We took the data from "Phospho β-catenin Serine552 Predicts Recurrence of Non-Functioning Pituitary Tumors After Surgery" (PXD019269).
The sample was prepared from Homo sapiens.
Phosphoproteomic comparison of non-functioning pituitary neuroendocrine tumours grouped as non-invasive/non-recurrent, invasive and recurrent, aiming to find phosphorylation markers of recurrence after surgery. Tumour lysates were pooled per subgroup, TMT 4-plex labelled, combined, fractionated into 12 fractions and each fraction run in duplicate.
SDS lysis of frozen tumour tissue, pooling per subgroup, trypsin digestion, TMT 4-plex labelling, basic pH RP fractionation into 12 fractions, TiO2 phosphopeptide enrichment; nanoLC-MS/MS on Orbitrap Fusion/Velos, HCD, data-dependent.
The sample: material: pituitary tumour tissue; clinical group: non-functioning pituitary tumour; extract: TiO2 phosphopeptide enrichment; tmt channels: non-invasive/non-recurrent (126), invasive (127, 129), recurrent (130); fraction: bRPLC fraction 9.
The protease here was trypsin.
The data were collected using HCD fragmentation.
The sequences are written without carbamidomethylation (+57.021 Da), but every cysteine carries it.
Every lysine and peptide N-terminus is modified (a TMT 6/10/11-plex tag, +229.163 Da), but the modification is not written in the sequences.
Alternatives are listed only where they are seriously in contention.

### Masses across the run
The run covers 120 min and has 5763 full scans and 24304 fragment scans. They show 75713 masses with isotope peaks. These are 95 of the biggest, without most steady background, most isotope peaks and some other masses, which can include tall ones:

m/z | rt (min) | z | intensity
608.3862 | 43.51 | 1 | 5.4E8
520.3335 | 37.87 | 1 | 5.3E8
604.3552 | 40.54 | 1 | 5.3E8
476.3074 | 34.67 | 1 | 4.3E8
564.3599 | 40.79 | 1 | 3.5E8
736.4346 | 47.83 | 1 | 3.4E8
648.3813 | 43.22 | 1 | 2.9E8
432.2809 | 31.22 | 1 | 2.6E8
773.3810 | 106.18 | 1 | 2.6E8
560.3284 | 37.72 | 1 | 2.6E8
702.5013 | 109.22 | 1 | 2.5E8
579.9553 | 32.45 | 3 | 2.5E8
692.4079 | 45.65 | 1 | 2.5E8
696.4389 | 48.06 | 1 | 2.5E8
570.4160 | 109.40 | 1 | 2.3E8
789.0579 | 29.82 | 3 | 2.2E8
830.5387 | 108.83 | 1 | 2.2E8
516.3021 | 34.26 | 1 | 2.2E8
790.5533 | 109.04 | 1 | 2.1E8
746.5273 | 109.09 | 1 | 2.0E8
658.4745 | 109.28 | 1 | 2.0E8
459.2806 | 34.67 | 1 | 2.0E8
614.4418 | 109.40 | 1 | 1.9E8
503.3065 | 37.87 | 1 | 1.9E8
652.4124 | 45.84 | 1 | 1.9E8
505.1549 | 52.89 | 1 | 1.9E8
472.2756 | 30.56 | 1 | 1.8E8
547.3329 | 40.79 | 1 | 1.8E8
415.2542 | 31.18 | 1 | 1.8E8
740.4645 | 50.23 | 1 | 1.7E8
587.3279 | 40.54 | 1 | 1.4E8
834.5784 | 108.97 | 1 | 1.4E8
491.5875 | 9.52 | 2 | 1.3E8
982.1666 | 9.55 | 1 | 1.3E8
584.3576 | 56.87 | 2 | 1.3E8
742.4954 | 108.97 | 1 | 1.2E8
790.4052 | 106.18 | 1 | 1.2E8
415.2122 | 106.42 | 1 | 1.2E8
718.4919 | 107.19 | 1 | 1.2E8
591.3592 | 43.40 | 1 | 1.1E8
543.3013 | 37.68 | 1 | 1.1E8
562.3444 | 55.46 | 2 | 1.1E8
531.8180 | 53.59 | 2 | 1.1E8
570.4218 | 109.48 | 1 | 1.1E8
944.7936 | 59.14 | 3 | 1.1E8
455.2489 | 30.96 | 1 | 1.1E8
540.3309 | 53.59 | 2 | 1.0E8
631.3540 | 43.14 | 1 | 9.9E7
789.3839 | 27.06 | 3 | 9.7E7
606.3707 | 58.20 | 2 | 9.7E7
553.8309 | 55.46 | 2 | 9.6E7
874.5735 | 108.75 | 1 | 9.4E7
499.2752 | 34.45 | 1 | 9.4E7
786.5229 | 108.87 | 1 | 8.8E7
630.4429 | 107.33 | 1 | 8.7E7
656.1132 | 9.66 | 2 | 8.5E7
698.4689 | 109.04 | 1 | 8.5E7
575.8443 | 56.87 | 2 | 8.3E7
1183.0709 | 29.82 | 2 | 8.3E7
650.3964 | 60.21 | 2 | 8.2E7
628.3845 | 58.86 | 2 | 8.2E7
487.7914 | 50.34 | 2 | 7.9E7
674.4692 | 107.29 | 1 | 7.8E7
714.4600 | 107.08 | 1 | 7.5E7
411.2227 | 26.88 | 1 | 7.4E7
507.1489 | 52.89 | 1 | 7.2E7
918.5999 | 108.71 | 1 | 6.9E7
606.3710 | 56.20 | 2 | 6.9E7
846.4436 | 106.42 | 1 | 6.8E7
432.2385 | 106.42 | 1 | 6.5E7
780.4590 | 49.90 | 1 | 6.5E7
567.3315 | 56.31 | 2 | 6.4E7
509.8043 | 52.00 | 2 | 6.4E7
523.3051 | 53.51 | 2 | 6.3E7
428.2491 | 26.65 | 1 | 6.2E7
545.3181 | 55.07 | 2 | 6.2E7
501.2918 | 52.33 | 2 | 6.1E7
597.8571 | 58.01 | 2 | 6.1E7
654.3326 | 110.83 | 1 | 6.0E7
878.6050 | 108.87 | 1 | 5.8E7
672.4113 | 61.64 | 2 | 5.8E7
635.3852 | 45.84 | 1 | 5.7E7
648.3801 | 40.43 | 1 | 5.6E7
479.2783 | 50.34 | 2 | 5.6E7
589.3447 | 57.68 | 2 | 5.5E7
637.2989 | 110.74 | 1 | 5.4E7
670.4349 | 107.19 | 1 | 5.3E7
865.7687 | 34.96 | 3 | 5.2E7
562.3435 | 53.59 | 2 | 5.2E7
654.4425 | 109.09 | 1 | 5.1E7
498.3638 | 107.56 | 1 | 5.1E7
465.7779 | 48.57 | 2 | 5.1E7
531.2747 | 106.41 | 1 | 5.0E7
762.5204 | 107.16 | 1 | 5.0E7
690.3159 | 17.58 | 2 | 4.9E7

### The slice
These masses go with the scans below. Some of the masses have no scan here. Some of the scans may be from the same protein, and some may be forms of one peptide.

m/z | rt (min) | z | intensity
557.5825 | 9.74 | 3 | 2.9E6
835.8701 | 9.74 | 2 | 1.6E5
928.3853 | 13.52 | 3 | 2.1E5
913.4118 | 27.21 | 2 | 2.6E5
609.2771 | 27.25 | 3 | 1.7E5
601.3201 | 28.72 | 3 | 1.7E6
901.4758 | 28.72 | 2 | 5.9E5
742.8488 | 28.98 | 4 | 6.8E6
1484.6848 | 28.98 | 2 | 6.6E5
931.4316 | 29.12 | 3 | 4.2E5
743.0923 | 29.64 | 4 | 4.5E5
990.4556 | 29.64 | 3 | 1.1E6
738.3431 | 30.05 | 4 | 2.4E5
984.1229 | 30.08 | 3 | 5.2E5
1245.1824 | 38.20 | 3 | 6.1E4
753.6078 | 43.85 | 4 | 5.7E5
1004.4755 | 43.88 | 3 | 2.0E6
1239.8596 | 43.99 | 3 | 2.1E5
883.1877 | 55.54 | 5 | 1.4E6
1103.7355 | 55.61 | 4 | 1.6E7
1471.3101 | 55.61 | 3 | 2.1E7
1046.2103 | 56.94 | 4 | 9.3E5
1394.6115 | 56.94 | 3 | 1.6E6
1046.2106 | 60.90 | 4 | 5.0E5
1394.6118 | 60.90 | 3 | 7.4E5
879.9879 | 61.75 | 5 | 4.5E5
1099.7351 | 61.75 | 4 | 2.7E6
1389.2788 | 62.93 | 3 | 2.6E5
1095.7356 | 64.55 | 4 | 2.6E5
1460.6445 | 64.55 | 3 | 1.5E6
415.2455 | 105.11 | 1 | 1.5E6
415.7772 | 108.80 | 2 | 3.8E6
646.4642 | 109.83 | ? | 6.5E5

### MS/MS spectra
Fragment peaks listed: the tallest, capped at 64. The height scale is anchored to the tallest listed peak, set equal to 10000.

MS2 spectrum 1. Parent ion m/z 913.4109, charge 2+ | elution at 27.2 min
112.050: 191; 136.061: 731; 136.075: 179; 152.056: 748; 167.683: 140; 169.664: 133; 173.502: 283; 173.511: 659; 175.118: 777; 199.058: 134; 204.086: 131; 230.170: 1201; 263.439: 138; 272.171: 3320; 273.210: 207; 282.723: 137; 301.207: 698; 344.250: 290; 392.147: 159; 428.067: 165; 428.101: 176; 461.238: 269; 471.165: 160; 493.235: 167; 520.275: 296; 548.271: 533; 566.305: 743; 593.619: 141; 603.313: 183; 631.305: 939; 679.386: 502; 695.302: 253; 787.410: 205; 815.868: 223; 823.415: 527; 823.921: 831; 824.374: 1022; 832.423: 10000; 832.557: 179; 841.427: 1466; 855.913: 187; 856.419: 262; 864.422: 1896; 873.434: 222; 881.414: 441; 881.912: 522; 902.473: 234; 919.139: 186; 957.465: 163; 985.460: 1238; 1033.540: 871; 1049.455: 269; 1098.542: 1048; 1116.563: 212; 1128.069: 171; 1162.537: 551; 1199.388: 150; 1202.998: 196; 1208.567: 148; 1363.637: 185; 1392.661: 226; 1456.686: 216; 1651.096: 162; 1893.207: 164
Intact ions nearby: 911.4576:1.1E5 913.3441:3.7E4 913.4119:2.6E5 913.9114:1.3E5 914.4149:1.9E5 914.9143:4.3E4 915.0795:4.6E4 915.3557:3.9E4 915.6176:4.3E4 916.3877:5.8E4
Ranked matches:
1) ACSM[Oxidation]PQELPQS[Phospho]PR - very high
Source protein: Ubiquitin carboxyl-terminal hydrolase MINDY-1 (MINDY1, Q8N5J2)
Fragment matches: y1 175.118 | y2 272.171 | b1 301.207 | b2 461.238 | b3 548.271 | b4 695.302 | b7 1049.455 | b8 1162.537 | y5-H3PO4 566.305 | y6-H3PO4 679.386 | y9-H3PO4 1033.540 | b4-CH4SO 631.305 | b6-CH4SO 856.419 | b7-CH4SO 985.460 | b8-CH4SO 1098.542 | b11-H3PO4 1456.686 | a1 273.210 | a3 520.275 | precursor-H3PO4^2 864.422 | precursor-CH4SO^2 881.414 | whole tag 230.170 | precursor-CH4SO^2 iso1 881.912

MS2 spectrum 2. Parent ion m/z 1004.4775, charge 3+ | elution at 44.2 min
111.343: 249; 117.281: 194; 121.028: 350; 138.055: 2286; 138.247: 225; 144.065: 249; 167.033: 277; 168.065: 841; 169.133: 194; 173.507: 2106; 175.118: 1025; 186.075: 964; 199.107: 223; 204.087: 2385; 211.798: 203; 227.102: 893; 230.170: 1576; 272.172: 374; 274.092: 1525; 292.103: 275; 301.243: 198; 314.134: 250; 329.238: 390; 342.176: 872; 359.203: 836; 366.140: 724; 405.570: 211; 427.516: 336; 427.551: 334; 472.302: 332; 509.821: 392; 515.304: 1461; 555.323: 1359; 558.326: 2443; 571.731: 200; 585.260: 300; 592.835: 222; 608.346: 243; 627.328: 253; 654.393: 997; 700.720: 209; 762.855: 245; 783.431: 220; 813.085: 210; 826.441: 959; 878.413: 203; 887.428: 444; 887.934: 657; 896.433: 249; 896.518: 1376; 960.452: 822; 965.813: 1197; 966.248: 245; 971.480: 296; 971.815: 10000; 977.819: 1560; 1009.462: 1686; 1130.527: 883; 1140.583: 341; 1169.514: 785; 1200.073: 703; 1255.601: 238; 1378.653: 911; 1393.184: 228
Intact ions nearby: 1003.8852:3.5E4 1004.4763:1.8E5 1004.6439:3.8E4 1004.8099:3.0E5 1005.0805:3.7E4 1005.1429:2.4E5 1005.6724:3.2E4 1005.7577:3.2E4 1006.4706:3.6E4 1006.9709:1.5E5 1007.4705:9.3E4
Ranked matches:
1) VADAKGDS[Phospho]ESEEDEDLEVPVPSR - high
2) VADAKGDSES[Phospho]EEDEDLEVPVPSR - very low
Too few site-determining ions to place the modification firmly.
Source protein: cAMP-dependent protein kinase type II-alpha regulatory subunit (PRKAR2A, P13861)
Fragment matches, taking the likeliest candidate: y1 175.118 | y3 359.203 | y5 555.323 | y6 654.393 | y7 783.431 | y8 896.518 | y10 1140.583 | y11 1255.601 | b1 329.238 | b3 515.304 | b5^2 472.302 | b7^2 558.326 | y3-NH3 342.176 | y20-H3PO4^2 1200.073 | b8-H3PO4^2 592.835 | b13-H3PO4^2 887.428 | b15-H3PO4^2 1009.462 | b17-H3PO4^2 1130.527 | a1 301.243 | precursor-H3PO4^3 971.815 | whole tag 230.170 | b13-H3PO4^2 iso1 887.934

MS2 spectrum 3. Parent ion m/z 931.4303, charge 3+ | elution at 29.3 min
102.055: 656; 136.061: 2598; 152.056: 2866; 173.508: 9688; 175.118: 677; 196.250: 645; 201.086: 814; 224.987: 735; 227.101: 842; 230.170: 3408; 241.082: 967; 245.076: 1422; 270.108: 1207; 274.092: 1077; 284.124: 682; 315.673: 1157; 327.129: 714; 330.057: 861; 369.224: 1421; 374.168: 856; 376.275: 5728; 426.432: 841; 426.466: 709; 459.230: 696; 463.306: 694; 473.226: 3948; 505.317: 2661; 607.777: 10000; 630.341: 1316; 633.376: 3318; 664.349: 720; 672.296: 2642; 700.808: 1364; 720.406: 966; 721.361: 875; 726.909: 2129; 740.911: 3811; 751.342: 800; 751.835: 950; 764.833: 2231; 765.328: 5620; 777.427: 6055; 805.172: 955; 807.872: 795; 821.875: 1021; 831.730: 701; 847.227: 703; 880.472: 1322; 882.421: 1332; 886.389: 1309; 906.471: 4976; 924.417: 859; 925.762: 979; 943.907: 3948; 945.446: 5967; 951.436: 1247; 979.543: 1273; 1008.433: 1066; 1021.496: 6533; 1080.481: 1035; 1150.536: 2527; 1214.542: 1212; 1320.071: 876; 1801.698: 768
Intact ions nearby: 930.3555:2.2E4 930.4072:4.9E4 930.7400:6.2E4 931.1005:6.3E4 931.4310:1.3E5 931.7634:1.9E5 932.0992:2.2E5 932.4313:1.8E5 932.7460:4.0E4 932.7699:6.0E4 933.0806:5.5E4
Ranked matches:
1) REDEGEPGDEGQ[Deamidated]LEDEGSQEK - very high
Source protein: Transcription elongation factor A protein-like 3 (TCEAL3, Q969E4)
Fragment matches: y1 376.275 | y2 505.317 | y3 633.376 | y4 720.406 | y5 777.427 | y6 906.471 | y7 1021.496 | y8 1150.536 | y15^2 924.417 | b3 630.341 | b3^2 315.673 | b6 945.446 | b6^2 473.226 | b9 1214.542 | b9^2 607.777 | b10^2 672.296 | b11^2 700.808 | b12^2 765.328 | b13^2 821.875 | b14^2 886.389 | b15^2 943.907 | b16^2 1008.433 | EP internal 227.101 | ED internal 245.076 | PGD internal 270.108 | GEP internal 284.124 | imm E 102.055 | whole tag 230.170

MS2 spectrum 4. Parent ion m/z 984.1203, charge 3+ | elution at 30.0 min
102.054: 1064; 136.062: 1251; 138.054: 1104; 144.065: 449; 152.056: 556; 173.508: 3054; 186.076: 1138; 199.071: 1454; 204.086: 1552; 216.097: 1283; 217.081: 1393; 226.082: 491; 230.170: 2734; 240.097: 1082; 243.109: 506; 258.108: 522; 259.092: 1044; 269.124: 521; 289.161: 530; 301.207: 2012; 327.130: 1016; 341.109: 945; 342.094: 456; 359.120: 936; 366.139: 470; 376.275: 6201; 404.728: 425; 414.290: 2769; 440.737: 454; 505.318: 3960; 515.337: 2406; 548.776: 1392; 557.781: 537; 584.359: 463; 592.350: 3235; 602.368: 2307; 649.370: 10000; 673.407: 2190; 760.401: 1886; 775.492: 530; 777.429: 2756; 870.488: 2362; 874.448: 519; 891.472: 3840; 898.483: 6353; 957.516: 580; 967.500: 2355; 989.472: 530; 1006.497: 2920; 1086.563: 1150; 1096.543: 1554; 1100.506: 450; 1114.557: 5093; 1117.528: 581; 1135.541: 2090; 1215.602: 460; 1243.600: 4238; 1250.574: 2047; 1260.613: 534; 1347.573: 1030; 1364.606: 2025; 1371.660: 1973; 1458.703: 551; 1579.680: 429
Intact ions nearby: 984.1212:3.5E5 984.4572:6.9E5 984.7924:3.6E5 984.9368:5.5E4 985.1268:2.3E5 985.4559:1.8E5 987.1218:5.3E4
Ranked matches:
1) ALTSAD[Dehydrated]GASEEQSQNDEDNQGSEK - high
Source protein: Small ribosomal subunit protein mS27 (MRPS27, Q92552)
Fragment matches: y1 376.275 | y2 505.318 | y3 592.350 | y4 649.370 | y5 777.429 | y6 891.472 | y7 1006.497 | y8 1135.541 | y9 1250.574 | y10 1364.606 | b1 301.207 | b2 414.290 | b3 515.337 | b4 602.368 | b5 673.407 | b8 898.483 | b10 1114.557 | b11 1243.600 | b12 1371.660 | y5-NH3 760.401 | y6-NH3 874.448 | y7-NH3 989.472 | y8-H2O 1117.528 | y10-NH3 1347.573 | b4-H2O 584.359 | b9-H2O 967.500 | b10-H2O 1096.543 | a8 870.488 | a10 1086.563 | a11 1215.602 | SE-H2O internal 199.071 | QS internal 216.097 | SE internal 217.081 | AD[Dehydrated]G internal 226.082 | EQ-H2O internal 240.097 | QN internal 243.109 | EQ internal 258.108 | EE internal 259.092 | NDE-H2O internal 341.109 | NDE internal 359.120 | imm E 102.054 | whole tag 230.170

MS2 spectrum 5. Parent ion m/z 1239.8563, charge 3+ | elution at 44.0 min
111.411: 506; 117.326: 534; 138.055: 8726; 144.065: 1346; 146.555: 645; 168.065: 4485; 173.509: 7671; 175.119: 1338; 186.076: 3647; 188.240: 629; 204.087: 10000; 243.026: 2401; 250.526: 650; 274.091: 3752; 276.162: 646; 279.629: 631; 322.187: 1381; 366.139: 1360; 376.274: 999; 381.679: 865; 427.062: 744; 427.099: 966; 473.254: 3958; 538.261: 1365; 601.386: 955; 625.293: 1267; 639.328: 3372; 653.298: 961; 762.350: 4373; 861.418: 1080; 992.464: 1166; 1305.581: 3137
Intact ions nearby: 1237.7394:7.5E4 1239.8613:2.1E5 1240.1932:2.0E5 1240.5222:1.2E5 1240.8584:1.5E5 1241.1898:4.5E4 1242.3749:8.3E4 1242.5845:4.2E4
Ranked matches:
1) DQPS[Phospho]PCLSSAEDSGVDEGQGSPSEMVHSSEFR - moderate
2) DQPSPCLSSAEDSGVDEGQGS[Phospho]PSEMVHSSEFR - very low
Too few site-determining ions to place the modification firmly.
Source protein: Pleckstrin homology domain-containing family M member 2 (PLEKHM2, Q8IWE5), if the peptide is right
Fragment matches, taking the likeliest candidate: y1 175.119 | y2 322.187 | y4 538.261 | y5 625.293 | y6 762.350 | y6^2 381.679 | y7 861.418 | y8 992.464 | y11 1305.581 | y11^2 653.298 | b2 473.254 | b4-H3PO4 639.328

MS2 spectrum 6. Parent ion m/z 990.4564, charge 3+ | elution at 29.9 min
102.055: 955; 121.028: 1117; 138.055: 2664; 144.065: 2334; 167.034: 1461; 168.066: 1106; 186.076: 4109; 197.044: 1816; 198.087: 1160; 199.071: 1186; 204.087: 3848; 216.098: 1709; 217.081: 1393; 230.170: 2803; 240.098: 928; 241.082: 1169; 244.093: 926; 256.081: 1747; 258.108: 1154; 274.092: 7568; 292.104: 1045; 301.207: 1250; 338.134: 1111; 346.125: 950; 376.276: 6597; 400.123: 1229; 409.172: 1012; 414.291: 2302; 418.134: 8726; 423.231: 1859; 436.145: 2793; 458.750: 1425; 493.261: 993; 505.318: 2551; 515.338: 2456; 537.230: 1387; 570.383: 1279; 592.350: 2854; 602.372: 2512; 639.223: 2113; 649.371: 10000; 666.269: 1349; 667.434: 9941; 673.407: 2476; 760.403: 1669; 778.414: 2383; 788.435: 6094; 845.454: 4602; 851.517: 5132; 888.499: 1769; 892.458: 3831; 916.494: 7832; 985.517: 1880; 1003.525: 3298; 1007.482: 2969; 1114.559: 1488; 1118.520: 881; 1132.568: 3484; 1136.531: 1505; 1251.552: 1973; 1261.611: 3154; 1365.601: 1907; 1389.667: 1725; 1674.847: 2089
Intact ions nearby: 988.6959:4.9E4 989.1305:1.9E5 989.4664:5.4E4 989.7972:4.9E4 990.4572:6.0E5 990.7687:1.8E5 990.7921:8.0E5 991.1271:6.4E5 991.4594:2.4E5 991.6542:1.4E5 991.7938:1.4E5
Compared with scan 4, the neutral mass is about 19.01 Da heavier. Shared peaks include that scan's b2, b3, b4, b5, y1, y2, y3 and y4.
Ranked matches:
1) ALTSADGASEEQSQNDEDNQ[Deamidated]GSEK - high
2) ALTSADGASEEQSQNDEDN[Deamidated]QGSEK - very low
Too few site-determining ions to place the modification firmly.
Source protein: Small ribosomal subunit protein mS27 (MRPS27, Q92552)
Fragment matches, taking the likeliest candidate: y1 376.276 | y2 505.318 | y3 592.350 | y4 649.371 | y5 778.414 | y6 892.458 | y7 1007.482 | y8 1136.531 | y9 1251.552 | y10 1365.601 | b1 301.207 | b2 414.291 | b3 515.338 | b4 602.372 | b5 673.407 | b6 788.435 | b7 845.454 | b8 916.494 | b9 1003.525 | b10 1132.568 | b11 1261.611 | b12 1389.667 | y5-H2O 760.403 | y8-H2O 1118.520 | b9-H2O 985.517 | b10-H2O 1114.559 | a8 888.499 | QS-H2O internal 198.087 | SE-H2O internal 199.071 | QS internal 216.098 | SE internal 217.081 | EQ-H2O internal 240.098 | NQ[Deamidated] internal 244.093 | EQ internal 258.108 | SEE internal 346.125 | imm E 102.055 | whole tag 230.170

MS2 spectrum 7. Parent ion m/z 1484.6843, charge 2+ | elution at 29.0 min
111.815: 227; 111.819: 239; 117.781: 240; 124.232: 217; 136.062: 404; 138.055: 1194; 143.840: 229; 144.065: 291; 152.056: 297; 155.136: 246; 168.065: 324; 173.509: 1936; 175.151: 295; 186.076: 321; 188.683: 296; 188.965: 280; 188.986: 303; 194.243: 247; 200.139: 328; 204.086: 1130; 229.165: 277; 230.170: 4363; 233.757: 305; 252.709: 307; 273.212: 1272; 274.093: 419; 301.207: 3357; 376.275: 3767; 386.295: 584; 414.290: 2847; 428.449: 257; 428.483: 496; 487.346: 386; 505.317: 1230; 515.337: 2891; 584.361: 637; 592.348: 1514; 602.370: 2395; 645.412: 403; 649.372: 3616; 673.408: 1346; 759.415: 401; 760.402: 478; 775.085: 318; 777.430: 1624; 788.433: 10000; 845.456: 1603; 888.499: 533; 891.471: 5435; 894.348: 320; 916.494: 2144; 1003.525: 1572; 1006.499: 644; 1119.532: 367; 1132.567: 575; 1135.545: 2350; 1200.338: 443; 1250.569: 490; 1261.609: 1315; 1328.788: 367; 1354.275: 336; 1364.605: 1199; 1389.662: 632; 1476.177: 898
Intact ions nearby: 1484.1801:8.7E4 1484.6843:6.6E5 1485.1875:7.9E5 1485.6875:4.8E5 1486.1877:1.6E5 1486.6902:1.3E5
Against scan 6, this peptide measures about 0.99 Da lighter. Recurring here: that scan's b9, b10, b11, b12, y1, y2, y3 and y4. Shifted by that mass: scan 6's y5 to 777.430, y6 to 891.471, y7 to 1006.499, y8 to 1135.545, y9 to 1250.569.
Ranked matches:
1) ALTSADGASEEQSQNDEDNQGSEK - very high
Source protein: Small ribosomal subunit protein mS27 (MRPS27, Q92552)
Fragment matches: y1 376.275 | y2 505.317 | y3 592.348 | y4 649.372 | y5 777.430 | y6 891.471 | y7 1006.499 | y8 1135.545 | y9 1250.569 | y10 1364.605 | b1 301.207 | b2 414.290 | b3 515.337 | b4 602.370 | b5 673.408 | b6 788.433 | b7 845.456 | b8 916.494 | b9 1003.525 | b10 1132.567 | b11 1261.609 | b12 1389.662 | y5-H2O 759.415 | y5-NH3 760.402 | b4-H2O 584.361 | a1 273.212 | a2 386.295 | a3 487.346 | a5 645.412 | a8 888.499 | precursor-NH3^2 1476.177 | whole tag 230.170

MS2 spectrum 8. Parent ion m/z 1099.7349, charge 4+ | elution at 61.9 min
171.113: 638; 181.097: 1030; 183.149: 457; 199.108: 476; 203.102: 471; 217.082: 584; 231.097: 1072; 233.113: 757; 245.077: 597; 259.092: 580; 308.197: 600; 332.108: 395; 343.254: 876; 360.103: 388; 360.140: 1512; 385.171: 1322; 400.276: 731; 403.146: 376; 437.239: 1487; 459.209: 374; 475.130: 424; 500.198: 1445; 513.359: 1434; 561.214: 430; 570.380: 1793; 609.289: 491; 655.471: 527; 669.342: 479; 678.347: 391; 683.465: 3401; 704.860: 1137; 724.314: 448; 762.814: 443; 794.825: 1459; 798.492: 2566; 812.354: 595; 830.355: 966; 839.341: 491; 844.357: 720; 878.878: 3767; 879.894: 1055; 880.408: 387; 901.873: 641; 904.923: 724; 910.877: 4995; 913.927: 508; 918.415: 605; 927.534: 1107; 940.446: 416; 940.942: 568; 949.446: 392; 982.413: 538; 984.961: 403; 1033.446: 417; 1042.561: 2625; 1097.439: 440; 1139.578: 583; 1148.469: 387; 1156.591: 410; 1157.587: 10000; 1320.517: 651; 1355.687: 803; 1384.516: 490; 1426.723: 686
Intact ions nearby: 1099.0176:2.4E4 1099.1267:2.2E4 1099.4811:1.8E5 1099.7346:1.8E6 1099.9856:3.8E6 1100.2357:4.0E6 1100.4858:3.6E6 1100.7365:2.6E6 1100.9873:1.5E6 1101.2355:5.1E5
Ranked matches:
1) LGLGIDEDDPTADDTSAAVTEEMPPLEGDDDTSRM[Oxidation]EEVD - high
Source protein: Heat shock protein HSP 90-alpha (HSP90AA1, P07900)
Fragment matches: y2 233.113 | y8 982.413 | y9 1097.439 | y12 1384.516 | y16^2 910.877 | b1 343.254 | b2 400.276 | b3 513.359 | b4 570.380 | b5 683.465 | b6 798.492 | b7 927.534 | b8 1042.561 | b9 1157.587 | b11 1355.687 | b12 1426.723 | y8-CH4SO 918.415 | y9-CH4SO 1033.446 | y10-CH4SO 1148.469 | y12-CH4SO 1320.517 | y16-CH4SO^2 878.878 | y16-H2O^2 901.873 | b9-H2O 1139.578 | a5 655.471 | GL internal 171.113 | PT-H2O internal 181.097 | PT internal 199.108 | TE-CO internal 203.102 | DT internal 217.082 | TE internal 231.097 | DE internal 245.077 | EE internal 259.092 | PPL internal 308.197 | DDT internal 332.108 | DED internal 360.103 | TEE internal 360.140 | DPTA internal 385.171 | TADD internal 403.146 | PPLE internal 437.239 | VTEE internal 459.209 | DEDD internal 475.130 | PTADD internal 500.198 | PPLEGD internal 609.289

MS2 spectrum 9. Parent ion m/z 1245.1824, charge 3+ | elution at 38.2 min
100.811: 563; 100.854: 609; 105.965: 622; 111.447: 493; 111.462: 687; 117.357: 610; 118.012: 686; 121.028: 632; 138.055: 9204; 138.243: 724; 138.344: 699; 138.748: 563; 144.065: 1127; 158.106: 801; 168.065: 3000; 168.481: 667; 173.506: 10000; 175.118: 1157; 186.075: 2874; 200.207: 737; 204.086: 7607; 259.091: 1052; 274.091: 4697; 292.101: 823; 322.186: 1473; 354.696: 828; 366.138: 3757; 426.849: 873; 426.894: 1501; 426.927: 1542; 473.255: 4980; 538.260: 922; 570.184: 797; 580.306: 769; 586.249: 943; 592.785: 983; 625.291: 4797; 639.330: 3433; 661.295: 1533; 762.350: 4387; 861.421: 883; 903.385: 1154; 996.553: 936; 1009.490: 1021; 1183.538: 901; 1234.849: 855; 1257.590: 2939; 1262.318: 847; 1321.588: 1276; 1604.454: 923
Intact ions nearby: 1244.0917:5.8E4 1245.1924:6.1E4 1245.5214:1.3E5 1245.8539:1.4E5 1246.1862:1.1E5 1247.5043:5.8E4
Ranked matches:
1) DQPS[Phospho]PCLSSAEDSGVDEGQGSPSEM[Oxidation]VHSSEFR - high
Source protein: Pleckstrin homology domain-containing family M member 2 (PLEKHM2, Q8IWE5)
Fragment matches: y1 175.118 | y2 322.186 | y4 538.260 | y5 625.291 | y6 762.350 | y7 861.421 | y11 1321.588 | y11^2 661.295 | b2 473.255 | y11-CH4SO 1257.590 | b4-H3PO4 639.330 | b7-H3PO4 1009.490

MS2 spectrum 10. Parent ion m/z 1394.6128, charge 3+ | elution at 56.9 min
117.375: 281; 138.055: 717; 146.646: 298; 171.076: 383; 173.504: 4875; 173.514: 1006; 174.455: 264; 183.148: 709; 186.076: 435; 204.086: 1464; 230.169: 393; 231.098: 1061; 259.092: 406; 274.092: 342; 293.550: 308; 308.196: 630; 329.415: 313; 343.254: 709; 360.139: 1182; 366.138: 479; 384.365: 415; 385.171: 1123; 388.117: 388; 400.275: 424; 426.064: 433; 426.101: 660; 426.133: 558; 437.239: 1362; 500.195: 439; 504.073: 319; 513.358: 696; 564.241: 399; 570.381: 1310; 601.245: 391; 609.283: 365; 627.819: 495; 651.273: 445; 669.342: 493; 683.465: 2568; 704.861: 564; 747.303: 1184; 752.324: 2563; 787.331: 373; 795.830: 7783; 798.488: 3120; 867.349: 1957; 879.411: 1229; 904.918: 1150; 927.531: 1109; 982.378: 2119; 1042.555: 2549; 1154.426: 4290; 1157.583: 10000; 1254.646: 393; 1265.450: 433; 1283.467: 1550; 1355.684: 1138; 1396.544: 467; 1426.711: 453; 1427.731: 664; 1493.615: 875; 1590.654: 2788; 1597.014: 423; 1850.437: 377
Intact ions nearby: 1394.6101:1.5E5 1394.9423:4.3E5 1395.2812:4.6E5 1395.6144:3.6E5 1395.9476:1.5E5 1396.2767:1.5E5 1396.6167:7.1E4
Relative to scan 8, this peptide measures about 214.09 Da lighter. Shared peaks include that scan's b4, b5, b6, b7, b8, b9, b11 and b12.
Ranked matches:
1) LGLGIDEDDPTADDTSAAVTEEM[Oxidation]PPLEGDDDTSRMEE - very high
Source protein: Heat shock protein HSP 90-alpha (HSP90AA1, P07900)
Fragment matches: y4 564.241 | y5 651.273 | y6 752.324 | y7 867.349 | y8 982.378 | y10 1154.426 | y11 1283.467 | y12 1396.544 | y13 1493.615 | y13^2 747.303 | y14 1590.654 | y14^2 795.830 | b1 343.254 | b2 400.275 | b3 513.358 | b4 570.381 | b5 683.465 | b6 798.488 | b7 927.531 | b8 1042.555 | b9 1157.583 | b10 1254.646 | b11 1355.684 | b12 1426.711 | y2-H2O 259.092 | y11-H2O 1265.450 | TE internal 231.098 | PPL internal 308.196 | TEE internal 360.139 | DPTA internal 385.171 | PPLE internal 437.239 | PTADD internal 500.195 | PTADDT internal 601.245 | PPLEGD internal 609.283 | whole tag 230.169

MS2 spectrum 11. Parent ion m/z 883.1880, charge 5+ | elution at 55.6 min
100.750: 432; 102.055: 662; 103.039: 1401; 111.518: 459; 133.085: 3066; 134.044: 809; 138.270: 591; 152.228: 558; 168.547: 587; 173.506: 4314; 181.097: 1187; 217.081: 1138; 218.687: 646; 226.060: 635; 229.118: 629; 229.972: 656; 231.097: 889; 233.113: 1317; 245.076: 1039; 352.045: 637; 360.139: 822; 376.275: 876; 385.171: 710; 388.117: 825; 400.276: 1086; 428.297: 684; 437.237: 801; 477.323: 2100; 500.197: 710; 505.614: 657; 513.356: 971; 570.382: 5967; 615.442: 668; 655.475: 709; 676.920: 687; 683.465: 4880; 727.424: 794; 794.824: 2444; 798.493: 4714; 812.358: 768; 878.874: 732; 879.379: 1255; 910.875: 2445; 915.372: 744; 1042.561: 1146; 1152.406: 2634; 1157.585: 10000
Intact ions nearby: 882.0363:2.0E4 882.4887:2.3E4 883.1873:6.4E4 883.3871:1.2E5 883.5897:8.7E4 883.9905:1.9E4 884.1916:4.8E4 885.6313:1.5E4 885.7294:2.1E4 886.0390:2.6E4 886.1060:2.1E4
Against scan 8, this peptide measures about 15.99 Da heavier. The peaks in common include that scan's b3, b4, b5, b6, b8, b9, y2 and y16^2.
Ranked matches:
1) LGLGIDEDDPTADDTSAAVTEEM[Oxidation]PPLEGDDDTSRM[Oxidation]EEVD - high
Source protein: Heat shock protein HSP 90-alpha (HSP90AA1, P07900)
Fragment matches: y1 134.044 | y2 233.113 | y16^2 910.875 | b2 400.276 | b3 513.356 | b4 570.382 | b5 683.465 | b6 798.493 | b8 1042.561 | b9 1157.585 | y16-CH4SO^2 878.874 | a5 655.475 | DT internal 217.081 | ID internal 229.118 | TE internal 231.097 | DE internal 245.076 | TEE internal 360.139 | DPTA internal 385.171 | PPLE internal 437.237 | PTADD internal 500.197 | imm E 102.055 | y16-CH4SO^2 iso1 879.379

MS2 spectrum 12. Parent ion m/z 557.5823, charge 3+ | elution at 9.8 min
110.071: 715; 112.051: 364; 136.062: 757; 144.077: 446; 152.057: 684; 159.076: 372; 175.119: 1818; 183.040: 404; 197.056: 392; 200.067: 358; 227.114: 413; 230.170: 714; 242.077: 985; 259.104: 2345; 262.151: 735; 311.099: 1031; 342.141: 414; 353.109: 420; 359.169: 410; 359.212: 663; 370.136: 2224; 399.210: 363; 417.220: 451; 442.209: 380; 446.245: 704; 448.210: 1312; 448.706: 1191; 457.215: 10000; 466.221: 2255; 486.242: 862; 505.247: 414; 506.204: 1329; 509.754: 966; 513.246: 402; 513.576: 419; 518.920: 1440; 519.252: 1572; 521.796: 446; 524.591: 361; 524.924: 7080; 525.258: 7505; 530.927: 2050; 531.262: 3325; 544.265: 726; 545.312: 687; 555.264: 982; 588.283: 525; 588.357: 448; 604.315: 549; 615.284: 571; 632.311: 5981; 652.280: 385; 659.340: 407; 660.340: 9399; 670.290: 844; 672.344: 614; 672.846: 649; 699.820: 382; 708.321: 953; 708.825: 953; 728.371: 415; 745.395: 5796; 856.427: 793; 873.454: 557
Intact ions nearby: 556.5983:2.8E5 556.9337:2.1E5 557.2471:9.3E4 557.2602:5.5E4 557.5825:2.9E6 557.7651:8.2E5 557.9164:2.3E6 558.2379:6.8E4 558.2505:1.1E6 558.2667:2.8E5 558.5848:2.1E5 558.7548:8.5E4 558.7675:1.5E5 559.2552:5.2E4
Ranked matches:
1) ESVDSRDS[Phospho]SHSR - very high
Source protein: Thyroid hormone receptor-associated protein 3 (THRAP3, Q9Y2W1)
Fragment matches: y1 175.119 | y2 262.151 | y3 399.210 | y4 486.242 | y8^2 506.204 | b1 359.212 | b2 446.245 | b3 545.312 | b4 660.340 | b7^2 509.754 | y5-H3PO4 555.264 | y6-H3PO4 670.290 | y8-H3PO4^2 457.215 | b8-H3PO4^2 544.265 | b11-H3PO4^2 699.820 | precursor-H3PO4^3 524.924 | DSR internal 359.169 | imm H 110.071 | whole tag 230.170 | precursor-H3PO4^3 iso1 525.258

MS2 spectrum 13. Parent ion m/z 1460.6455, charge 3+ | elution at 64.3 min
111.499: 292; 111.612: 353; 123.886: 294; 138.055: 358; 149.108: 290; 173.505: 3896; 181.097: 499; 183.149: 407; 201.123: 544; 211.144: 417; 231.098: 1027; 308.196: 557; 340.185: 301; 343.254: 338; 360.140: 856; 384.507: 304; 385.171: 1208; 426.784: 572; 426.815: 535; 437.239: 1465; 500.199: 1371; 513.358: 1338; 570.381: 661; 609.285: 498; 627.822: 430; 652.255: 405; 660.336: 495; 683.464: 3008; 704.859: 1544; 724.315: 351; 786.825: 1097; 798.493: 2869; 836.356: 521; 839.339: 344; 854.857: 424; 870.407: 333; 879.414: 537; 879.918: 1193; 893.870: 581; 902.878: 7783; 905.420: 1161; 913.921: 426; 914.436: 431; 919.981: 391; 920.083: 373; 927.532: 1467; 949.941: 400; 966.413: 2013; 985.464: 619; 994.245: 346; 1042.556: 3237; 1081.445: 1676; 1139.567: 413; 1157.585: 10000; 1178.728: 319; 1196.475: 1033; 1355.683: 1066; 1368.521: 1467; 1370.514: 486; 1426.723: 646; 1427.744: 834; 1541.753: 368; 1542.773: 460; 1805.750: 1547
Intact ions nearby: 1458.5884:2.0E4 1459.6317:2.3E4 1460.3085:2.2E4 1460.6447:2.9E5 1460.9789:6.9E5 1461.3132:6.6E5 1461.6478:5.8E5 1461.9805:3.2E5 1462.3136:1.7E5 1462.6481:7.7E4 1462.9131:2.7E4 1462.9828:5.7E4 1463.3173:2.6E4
Against scan 8, this peptide measures about 16.00 Da lighter. Recurring here: scan 8's b4, b5, b6, b7, b8, b9, b11 and b12. Moved by the same mass, divided by the ion's charge: scan 8's y8 to 966.413, y9 to 1081.445, y12 to 1368.521, y16^2 to 902.878.
Ranked matches:
1) LGLGIDEDDPTADDTSAAVTEEMPPLEGDDDTSRMEEVD - high
Source protein: Heat shock protein HSP 90-alpha (HSP90AA1, P07900)
Fragment matches: y8 966.413 | y9 1081.445 | y10 1196.475 | y12 1368.521 | y16^2 902.878 | b1 343.254 | b3 513.358 | b4 570.381 | b5 683.464 | b6 798.493 | b7 927.532 | b8 1042.556 | b9 1157.585 | b11 1355.683 | b12 1426.723 | b13 1541.753 | y16-H2O^2 893.870 | b9-H2O 1139.567 | PL-CO internal 183.149 | VT internal 201.123 | PL internal 211.144 | TE internal 231.098 | PPL internal 308.196 | PLE internal 340.185 | TEE internal 360.140 | DPTA internal 385.171 | PPLE internal 437.239 | PTADD internal 500.199 | PPLEGD internal 609.285

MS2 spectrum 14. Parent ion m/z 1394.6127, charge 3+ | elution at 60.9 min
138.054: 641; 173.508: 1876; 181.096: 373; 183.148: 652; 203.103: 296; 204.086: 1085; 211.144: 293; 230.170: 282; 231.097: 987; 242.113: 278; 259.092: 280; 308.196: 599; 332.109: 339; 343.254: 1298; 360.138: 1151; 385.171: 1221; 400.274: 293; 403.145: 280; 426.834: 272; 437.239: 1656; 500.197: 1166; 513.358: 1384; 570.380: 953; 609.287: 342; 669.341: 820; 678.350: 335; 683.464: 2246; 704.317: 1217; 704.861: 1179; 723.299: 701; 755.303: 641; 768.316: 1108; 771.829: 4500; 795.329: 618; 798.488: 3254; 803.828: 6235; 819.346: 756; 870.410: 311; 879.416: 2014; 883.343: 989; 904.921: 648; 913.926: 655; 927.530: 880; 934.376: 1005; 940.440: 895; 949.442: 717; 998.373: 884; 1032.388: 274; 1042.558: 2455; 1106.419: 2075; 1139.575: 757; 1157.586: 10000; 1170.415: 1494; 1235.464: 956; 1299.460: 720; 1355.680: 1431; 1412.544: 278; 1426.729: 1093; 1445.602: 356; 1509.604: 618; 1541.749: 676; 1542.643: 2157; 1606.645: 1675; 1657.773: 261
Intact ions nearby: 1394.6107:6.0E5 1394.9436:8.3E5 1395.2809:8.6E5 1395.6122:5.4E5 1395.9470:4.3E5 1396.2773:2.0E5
Same precursor as scan 10, but 4 min later. A modification may sit on another residue here, which would move the fragments between the two sites. The peaks in common include that scan's b4, b5, b6, b7, b8, b9, b11 and b12.
Ranked matches:
1) LGLGIDEDDPTADDTSAAVTEEMPPLEGDDDTSRM[Oxidation]EE - very high
Source protein: Heat shock protein HSP 90-alpha (HSP90AA1, P07900)
Fragment matches: y6 768.316 | y7 883.343 | y8 998.373 | y10 1170.415 | y11 1299.460 | y12 1412.544 | y13 1509.604 | y13^2 755.303 | y14 1606.645 | y14^2 803.828 | b1 343.254 | b2 400.274 | b3 513.358 | b4 570.380 | b5 683.464 | b6 798.488 | b7 927.530 | b8 1042.558 | b9 1157.586 | b11 1355.680 | b12 1426.729 | b13 1541.749 | y2-H2O 259.092 | y3-CH4SO 360.138 | y6-CH4SO 704.317 | y7-CH4SO 819.346 | y8-CH4SO 934.376 | y10-CH4SO 1106.419 | y11-CH4SO 1235.464 | y13-CH4SO 1445.602 | y13-CH4SO^2 723.299 | y14-CH4SO 1542.643 | y14-CH4SO^2 771.829 | b9-H2O 1139.575 | PL-CO internal 183.148 | TE-CO internal 203.103 | PL internal 211.144 | TE internal 231.097 | PPL internal 308.196 | DDT internal 332.109 | DPTA internal 385.171 | TADD internal 403.145 | PPLE internal 437.239 | PTADD internal 500.197 | PPLEGD internal 609.287 | whole tag 230.170

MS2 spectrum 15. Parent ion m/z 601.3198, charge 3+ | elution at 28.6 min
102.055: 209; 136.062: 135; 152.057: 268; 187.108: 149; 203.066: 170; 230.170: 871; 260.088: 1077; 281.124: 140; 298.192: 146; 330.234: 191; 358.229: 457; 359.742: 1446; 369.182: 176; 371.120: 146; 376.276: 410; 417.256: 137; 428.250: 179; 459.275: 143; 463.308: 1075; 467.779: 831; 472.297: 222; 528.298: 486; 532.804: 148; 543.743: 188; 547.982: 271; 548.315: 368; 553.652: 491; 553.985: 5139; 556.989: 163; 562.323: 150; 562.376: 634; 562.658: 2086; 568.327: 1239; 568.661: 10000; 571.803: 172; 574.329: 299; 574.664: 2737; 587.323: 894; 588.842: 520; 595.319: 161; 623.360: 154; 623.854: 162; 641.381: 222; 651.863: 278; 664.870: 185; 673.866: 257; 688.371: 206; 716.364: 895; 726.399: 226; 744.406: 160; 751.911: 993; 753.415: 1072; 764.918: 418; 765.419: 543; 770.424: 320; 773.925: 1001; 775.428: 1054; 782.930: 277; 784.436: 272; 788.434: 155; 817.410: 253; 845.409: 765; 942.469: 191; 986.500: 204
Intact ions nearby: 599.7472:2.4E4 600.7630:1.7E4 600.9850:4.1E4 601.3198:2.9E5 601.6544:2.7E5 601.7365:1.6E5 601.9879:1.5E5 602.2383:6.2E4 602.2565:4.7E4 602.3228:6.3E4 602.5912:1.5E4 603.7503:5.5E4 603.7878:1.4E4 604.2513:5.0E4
Ranked matches:
1) QTS[Phospho]IETDRVSK - very high
Source protein: Rab5 GDP/GTP exchange factor (RABGEF1, Q9UJ41)
Fragment matches: y1 376.276 | y2 463.308 | y3 562.376 | y4^2 359.742 | y5^2 417.256 | y6^2 467.779 | y8^2 588.842 | b1 358.229 | b2 459.275 | y9-H3PO4^2 623.360 | b3-H3PO4 528.298 | b4-H3PO4 641.381 | b5-H3PO4 770.424 | b7-H3PO4 986.500 | b8-H3PO4^2 571.803 | a1 330.234 | precursor-H3PO4^3 568.661 | precursor-H2O^3 595.319 | imm E 102.055 | whole tag 230.170

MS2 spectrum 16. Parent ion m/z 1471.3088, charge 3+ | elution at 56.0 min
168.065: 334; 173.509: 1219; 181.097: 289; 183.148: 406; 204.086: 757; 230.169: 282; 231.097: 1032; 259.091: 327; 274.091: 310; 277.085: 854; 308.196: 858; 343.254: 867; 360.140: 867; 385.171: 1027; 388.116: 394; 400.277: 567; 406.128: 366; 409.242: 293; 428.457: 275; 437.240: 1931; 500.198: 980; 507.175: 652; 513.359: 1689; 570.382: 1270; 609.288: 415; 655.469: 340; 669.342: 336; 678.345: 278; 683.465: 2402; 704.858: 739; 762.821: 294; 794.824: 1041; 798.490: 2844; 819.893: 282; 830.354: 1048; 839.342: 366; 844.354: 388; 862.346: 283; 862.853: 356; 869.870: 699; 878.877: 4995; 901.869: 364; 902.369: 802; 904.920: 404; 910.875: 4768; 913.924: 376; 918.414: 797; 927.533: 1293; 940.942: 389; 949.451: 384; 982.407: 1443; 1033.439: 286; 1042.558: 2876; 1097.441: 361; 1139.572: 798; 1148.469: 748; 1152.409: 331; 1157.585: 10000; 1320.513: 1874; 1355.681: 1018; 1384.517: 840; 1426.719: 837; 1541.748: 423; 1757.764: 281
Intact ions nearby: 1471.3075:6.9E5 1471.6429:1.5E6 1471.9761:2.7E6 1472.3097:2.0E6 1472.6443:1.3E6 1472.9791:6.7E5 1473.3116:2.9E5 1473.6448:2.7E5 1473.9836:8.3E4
The same neutral mass as scan 11, at another charge and at about the same time. Recurring here: that scan's b2, b3, b4, b5, b6, b8, b9 and y16^2.
Ranked matches:
1) LGLGIDEDDPTADDTSAAVTEEM[Oxidation]PPLEGDDDTSRM[Oxidation]EEVD - high
Source protein: Heat shock protein HSP 90-alpha (HSP90AA1, P07900)
Fragment matches: y8 982.407 | y9 1097.441 | y12 1384.517 | y15^2 862.346 | y16^2 910.875 | b1 343.254 | b2 400.277 | b3 513.359 | b4 570.382 | b5 683.465 | b6 798.490 | b7 927.533 | b8 1042.558 | b9 1157.585 | b11 1355.681 | b12 1426.719 | b13 1541.748 | y8-CH4SO 918.414 | y9-CH4SO 1033.439 | y10-CH4SO 1148.469 | y12-CH4SO 1320.513 | y15-CH4SO^2 830.354 | y16-CH4SO^2 878.877 | y16-H2O^2 901.869 | y16-NH3^2 902.369 | b9-H2O 1139.572 | a5 655.469 | TE internal 231.097 | EE internal 259.091 | EM[Oxidation] internal 277.085 | PPL internal 308.196 | TEE internal 360.140 | DPTA internal 385.171 | EEM[Oxidation]-H2O internal 388.116 | EEM[Oxidation] internal 406.128 | PPLE internal 437.240 | PTADD internal 500.198 | TEEM[Oxidation] internal 507.175 | PPLEGD internal 609.288 | whole tag 230.169 | y15^2 iso1 862.853

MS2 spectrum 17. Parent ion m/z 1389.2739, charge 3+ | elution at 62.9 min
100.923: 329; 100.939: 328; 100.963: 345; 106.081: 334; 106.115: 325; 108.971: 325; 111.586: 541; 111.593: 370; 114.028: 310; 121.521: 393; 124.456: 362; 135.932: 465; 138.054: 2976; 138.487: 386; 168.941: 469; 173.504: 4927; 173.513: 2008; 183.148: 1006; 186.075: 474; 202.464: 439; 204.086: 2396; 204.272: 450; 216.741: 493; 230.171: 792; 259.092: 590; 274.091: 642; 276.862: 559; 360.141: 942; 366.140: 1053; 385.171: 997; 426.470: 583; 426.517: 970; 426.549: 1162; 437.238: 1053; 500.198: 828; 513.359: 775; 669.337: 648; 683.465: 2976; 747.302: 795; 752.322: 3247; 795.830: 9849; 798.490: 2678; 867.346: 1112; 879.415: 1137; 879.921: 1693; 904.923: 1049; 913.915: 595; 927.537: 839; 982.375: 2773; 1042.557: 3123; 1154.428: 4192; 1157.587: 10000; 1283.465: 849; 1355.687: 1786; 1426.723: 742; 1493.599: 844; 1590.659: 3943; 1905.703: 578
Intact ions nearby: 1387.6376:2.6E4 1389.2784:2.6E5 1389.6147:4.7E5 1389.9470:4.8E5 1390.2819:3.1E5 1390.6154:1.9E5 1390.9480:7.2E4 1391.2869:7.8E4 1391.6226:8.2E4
Against scan 14, the neutral mass is about 16.02 Da lighter. Recurring here: that scan's b3, b5, b6, b7, b8, b9, b11 and b12. Moved by the same mass, divided by the ion's charge: that scan's y7 to 867.346, y8 to 982.375, y11 to 1283.465, y13 to 1493.599, y13^2 to 747.302.
Ranked matches:
1) LGLGIDEDDPTADDTSAAVTEEMPPLEGDDDTSRMEE - high
Source protein: Heat shock protein HSP 90-alpha (HSP90AA1, P07900)
Fragment matches: y6 752.322 | y7 867.346 | y8 982.375 | y10 1154.428 | y11 1283.465 | y13 1493.599 | y13^2 747.302 | y14 1590.659 | y14^2 795.830 | b3 513.359 | b5 683.465 | b6 798.490 | b7 927.537 | b8 1042.557 | b9 1157.587 | b11 1355.687 | b12 1426.723 | y2-H2O 259.092 | TEE internal 360.141 | DPTA internal 385.171 | PPLE internal 437.238 | PTADD internal 500.198 | whole tag 230.171

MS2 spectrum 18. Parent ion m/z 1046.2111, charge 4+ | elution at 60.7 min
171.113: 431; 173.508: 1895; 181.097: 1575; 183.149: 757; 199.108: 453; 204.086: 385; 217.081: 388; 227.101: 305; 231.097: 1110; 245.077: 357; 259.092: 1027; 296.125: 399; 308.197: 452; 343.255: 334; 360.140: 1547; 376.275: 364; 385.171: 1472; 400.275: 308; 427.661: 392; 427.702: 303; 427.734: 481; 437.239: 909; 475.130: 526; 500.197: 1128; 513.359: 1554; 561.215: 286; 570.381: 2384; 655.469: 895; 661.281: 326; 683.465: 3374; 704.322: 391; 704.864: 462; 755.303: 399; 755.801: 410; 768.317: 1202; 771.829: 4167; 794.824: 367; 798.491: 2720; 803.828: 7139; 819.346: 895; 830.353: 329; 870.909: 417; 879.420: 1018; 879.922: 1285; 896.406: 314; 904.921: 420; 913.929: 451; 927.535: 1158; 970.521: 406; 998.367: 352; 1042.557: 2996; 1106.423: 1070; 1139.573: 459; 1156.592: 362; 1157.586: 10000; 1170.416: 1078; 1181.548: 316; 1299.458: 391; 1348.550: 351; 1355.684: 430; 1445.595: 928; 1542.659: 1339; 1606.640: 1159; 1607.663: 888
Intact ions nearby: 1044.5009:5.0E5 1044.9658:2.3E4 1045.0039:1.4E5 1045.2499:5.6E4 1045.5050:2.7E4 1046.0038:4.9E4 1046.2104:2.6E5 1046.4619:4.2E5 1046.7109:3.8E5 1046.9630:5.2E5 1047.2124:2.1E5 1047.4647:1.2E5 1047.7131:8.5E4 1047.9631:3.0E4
The same neutral mass as scan 14, at another charge and at about the same time. The peaks in common include that scan's b11, y6, y8, y10, y11, y13^2, y14 and y14^2.
Ranked matches:
1) LGLGIDEDDPTADDTSAAVTEEMPPLEGDDDTSRM[Oxidation]EE - high
Source protein: Heat shock protein HSP 90-alpha (HSP90AA1, P07900)
Fragment matches: y6 768.317 | y8 998.367 | y10 1170.416 | y11 1299.458 | y13^2 755.303 | y14 1606.640 | y14^2 803.828 | b1 343.255 | b2 400.275 | b3 513.359 | b4 570.381 | b5 683.465 | b6 798.491 | b7 927.535 | b8 1042.557 | b9 1157.586 | b11 1355.684 | y2-H2O 259.092 | y3-CH4SO 360.140 | y6-CH4SO 704.322 | y7-CH4SO 819.346 | y10-CH4SO 1106.423 | y12-CH4SO 1348.550 | y13-CH4SO 1445.595 | y14-CH4SO 1542.659 | y14-CH4SO^2 771.829 | y14-H2O^2 794.824 | b9-H2O 1139.573 | a5 655.469 | GL internal 171.113 | PT-H2O internal 181.097 | PT internal 199.108 | DT internal 217.081 | TE internal 231.097 | DE internal 245.077 | PPL internal 308.197 | DPTA internal 385.171 | PPLE internal 437.239 | DEDD internal 475.130 | PTADD internal 500.197 | y13^2 iso1 755.801

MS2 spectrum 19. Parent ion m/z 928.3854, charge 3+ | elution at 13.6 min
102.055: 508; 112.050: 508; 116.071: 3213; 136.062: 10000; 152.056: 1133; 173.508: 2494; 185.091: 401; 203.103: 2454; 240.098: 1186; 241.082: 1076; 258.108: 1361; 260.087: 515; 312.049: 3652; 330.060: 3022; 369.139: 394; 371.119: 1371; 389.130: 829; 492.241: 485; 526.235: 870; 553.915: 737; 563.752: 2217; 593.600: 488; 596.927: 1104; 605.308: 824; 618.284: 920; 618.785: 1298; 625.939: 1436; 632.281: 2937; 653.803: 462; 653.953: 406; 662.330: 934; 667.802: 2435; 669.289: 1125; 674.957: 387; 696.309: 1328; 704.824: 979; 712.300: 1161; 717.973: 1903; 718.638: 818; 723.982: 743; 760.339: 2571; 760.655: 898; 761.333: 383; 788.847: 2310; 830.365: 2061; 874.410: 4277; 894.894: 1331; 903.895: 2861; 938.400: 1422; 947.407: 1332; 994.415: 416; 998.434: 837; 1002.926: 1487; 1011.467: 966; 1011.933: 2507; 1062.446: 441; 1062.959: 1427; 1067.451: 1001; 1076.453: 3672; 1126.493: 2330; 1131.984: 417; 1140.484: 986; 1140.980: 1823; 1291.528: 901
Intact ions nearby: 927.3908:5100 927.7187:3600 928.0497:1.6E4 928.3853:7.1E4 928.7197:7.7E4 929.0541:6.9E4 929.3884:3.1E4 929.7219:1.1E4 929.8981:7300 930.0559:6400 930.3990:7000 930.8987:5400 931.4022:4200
Ranked matches:
1) GSSGSGPDHDHAGQGTESEEQEGDSP - very high
Source protein: 3',5'-cyclic-AMP phosphodiesterase 7B (PDE7B, Q9NP56)
Fragment matches: y1 116.071 | y2 203.103 | b5 605.308 | b6 662.330 | b8 874.410 | b9 1011.467 | b10 1126.493 | b10^2 563.752 | b11^2 632.281 | b12^2 667.802 | b13^2 696.309 | b14^2 760.339 | b15^2 788.847 | b17^2 903.895 | b18^2 947.407 | b19^2 1011.933 | b20^2 1076.453 | b21^2 1140.484 | y2-H2O 185.091 | b16-H2O^2 830.365 | b17-H2O^2 894.894 | b18-H2O^2 938.400 | b19-H2O^2 1002.926 | b20-H2O^2 1067.451 | EQ-H2O internal 240.098 | EQ internal 258.108 | GDS internal 260.087 | EGDS internal 389.130 | imm E 102.055 | b21^2 iso1 1140.980

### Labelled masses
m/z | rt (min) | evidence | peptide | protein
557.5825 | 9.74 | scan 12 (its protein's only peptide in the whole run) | ESVDSRDS[Phospho]SHSR | THRAP3 (rests on one peptide)
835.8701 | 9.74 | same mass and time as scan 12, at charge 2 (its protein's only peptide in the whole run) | ESVDSRDS[Phospho]SHSR | THRAP3 (rests on one peptide)
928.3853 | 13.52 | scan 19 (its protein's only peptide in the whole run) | GSSGSGPDHDHAGQGTESEEQEGDSP | PDE7B (rests on one peptide)
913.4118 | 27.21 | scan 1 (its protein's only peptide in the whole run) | ACSM[Oxidation]PQELPQS[Phospho]PR | MINDY1 (rests on one peptide)
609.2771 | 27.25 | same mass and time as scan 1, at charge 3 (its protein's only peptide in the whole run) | ACSM[Oxidation]PQELPQS[Phospho]PR | MINDY1 (rests on one peptide)
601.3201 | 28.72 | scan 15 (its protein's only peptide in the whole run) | QTS[Phospho]IETDRVSK | RABGEF1 (rests on one peptide)
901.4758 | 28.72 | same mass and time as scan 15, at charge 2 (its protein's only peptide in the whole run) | QTS[Phospho]IETDRVSK | RABGEF1 (rests on one peptide)
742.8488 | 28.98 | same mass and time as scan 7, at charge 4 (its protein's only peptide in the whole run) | ALTSADGASEEQSQNDEDNQGSEK | MRPS27 (rests on one peptide)
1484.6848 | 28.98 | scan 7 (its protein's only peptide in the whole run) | ALTSADGASEEQSQNDEDNQGSEK | MRPS27 (rests on one peptide)
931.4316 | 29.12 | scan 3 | REDEGEPGDEGQ[Deamidated]LEDEGSQEK | TCEAL3
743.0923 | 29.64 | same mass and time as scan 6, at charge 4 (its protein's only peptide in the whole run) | ALTSADGASEEQSQNDEDNQ[Deamidated]GSEK (site uncertain) | MRPS27 (rests on one peptide)
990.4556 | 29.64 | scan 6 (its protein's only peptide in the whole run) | ALTSADGASEEQSQNDEDNQ[Deamidated]GSEK (site uncertain) | MRPS27 (rests on one peptide)
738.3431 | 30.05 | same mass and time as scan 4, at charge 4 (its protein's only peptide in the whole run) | ALTSAD[Dehydrated]GASEEQSQNDEDNQGSEK | MRPS27 (rests on one peptide)
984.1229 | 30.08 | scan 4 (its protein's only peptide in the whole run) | ALTSAD[Dehydrated]GASEEQSQNDEDNQGSEK | MRPS27 (rests on one peptide)
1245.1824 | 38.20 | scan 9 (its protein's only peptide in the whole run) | DQPS[Phospho]PCLSSAEDSGVDEGQGSPSEM[Oxidation]VHSSEFR | PLEKHM2 (rests on one peptide)
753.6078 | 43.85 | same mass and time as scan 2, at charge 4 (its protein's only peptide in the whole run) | VADAKGDS[Phospho]ESEEDEDLEVPVPSR (site uncertain) | PRKAR2A (rests on one peptide)
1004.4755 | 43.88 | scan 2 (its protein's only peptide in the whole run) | VADAKGDS[Phospho]ESEEDEDLEVPVPSR (site uncertain) | PRKAR2A (rests on one peptide)
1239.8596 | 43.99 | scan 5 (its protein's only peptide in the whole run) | DQPS[Phospho]PCLSSAEDSGVDEGQGSPSEMVHSSEFR (uncertain) | PLEKHM2, if the peptide is right (rests on one peptide)
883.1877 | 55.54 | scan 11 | LGLGIDEDDPTADDTSAAVTEEM[Oxidation]PPLEGDDDTSRM[Oxidation]EEVD | HSP90AA1
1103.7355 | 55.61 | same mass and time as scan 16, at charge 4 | LGLGIDEDDPTADDTSAAVTEEM[Oxidation]PPLEGDDDTSRM[Oxidation]EEVD | HSP90AA1
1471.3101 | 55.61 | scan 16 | LGLGIDEDDPTADDTSAAVTEEM[Oxidation]PPLEGDDDTSRM[Oxidation]EEVD | HSP90AA1
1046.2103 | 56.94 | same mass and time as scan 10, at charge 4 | LGLGIDEDDPTADDTSAAVTEEM[Oxidation]PPLEGDDDTSRMEE | HSP90AA1
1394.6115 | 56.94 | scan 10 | LGLGIDEDDPTADDTSAAVTEEM[Oxidation]PPLEGDDDTSRMEE | HSP90AA1
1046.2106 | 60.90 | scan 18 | LGLGIDEDDPTADDTSAAVTEEMPPLEGDDDTSRM[Oxidation]EE | HSP90AA1
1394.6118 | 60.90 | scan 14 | LGLGIDEDDPTADDTSAAVTEEMPPLEGDDDTSRM[Oxidation]EE | HSP90AA1
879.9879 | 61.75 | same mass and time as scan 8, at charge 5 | LGLGIDEDDPTADDTSAAVTEEMPPLEGDDDTSRM[Oxidation]EEVD | HSP90AA1
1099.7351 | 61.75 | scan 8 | LGLGIDEDDPTADDTSAAVTEEMPPLEGDDDTSRM[Oxidation]EEVD | HSP90AA1
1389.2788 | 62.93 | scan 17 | LGLGIDEDDPTADDTSAAVTEEMPPLEGDDDTSRMEE | HSP90AA1
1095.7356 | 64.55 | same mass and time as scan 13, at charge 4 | LGLGIDEDDPTADDTSAAVTEEMPPLEGDDDTSRMEEVD | HSP90AA1
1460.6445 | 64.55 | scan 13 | LGLGIDEDDPTADDTSAAVTEEMPPLEGDDDTSRMEEVD | HSP90AA1
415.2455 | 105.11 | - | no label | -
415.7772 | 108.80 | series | likely a PEG-type polymer or detergent, one of a series with steps of C2H4O | -
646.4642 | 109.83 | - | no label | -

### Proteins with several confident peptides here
- Scans 8, 10, 11, 13, 14, 16, 17 and 18: 2 peptides of Heat shock protein HSP 90-alpha (HSP90AA1, P07900). These scans cover residues 694-732 of its 732 residues.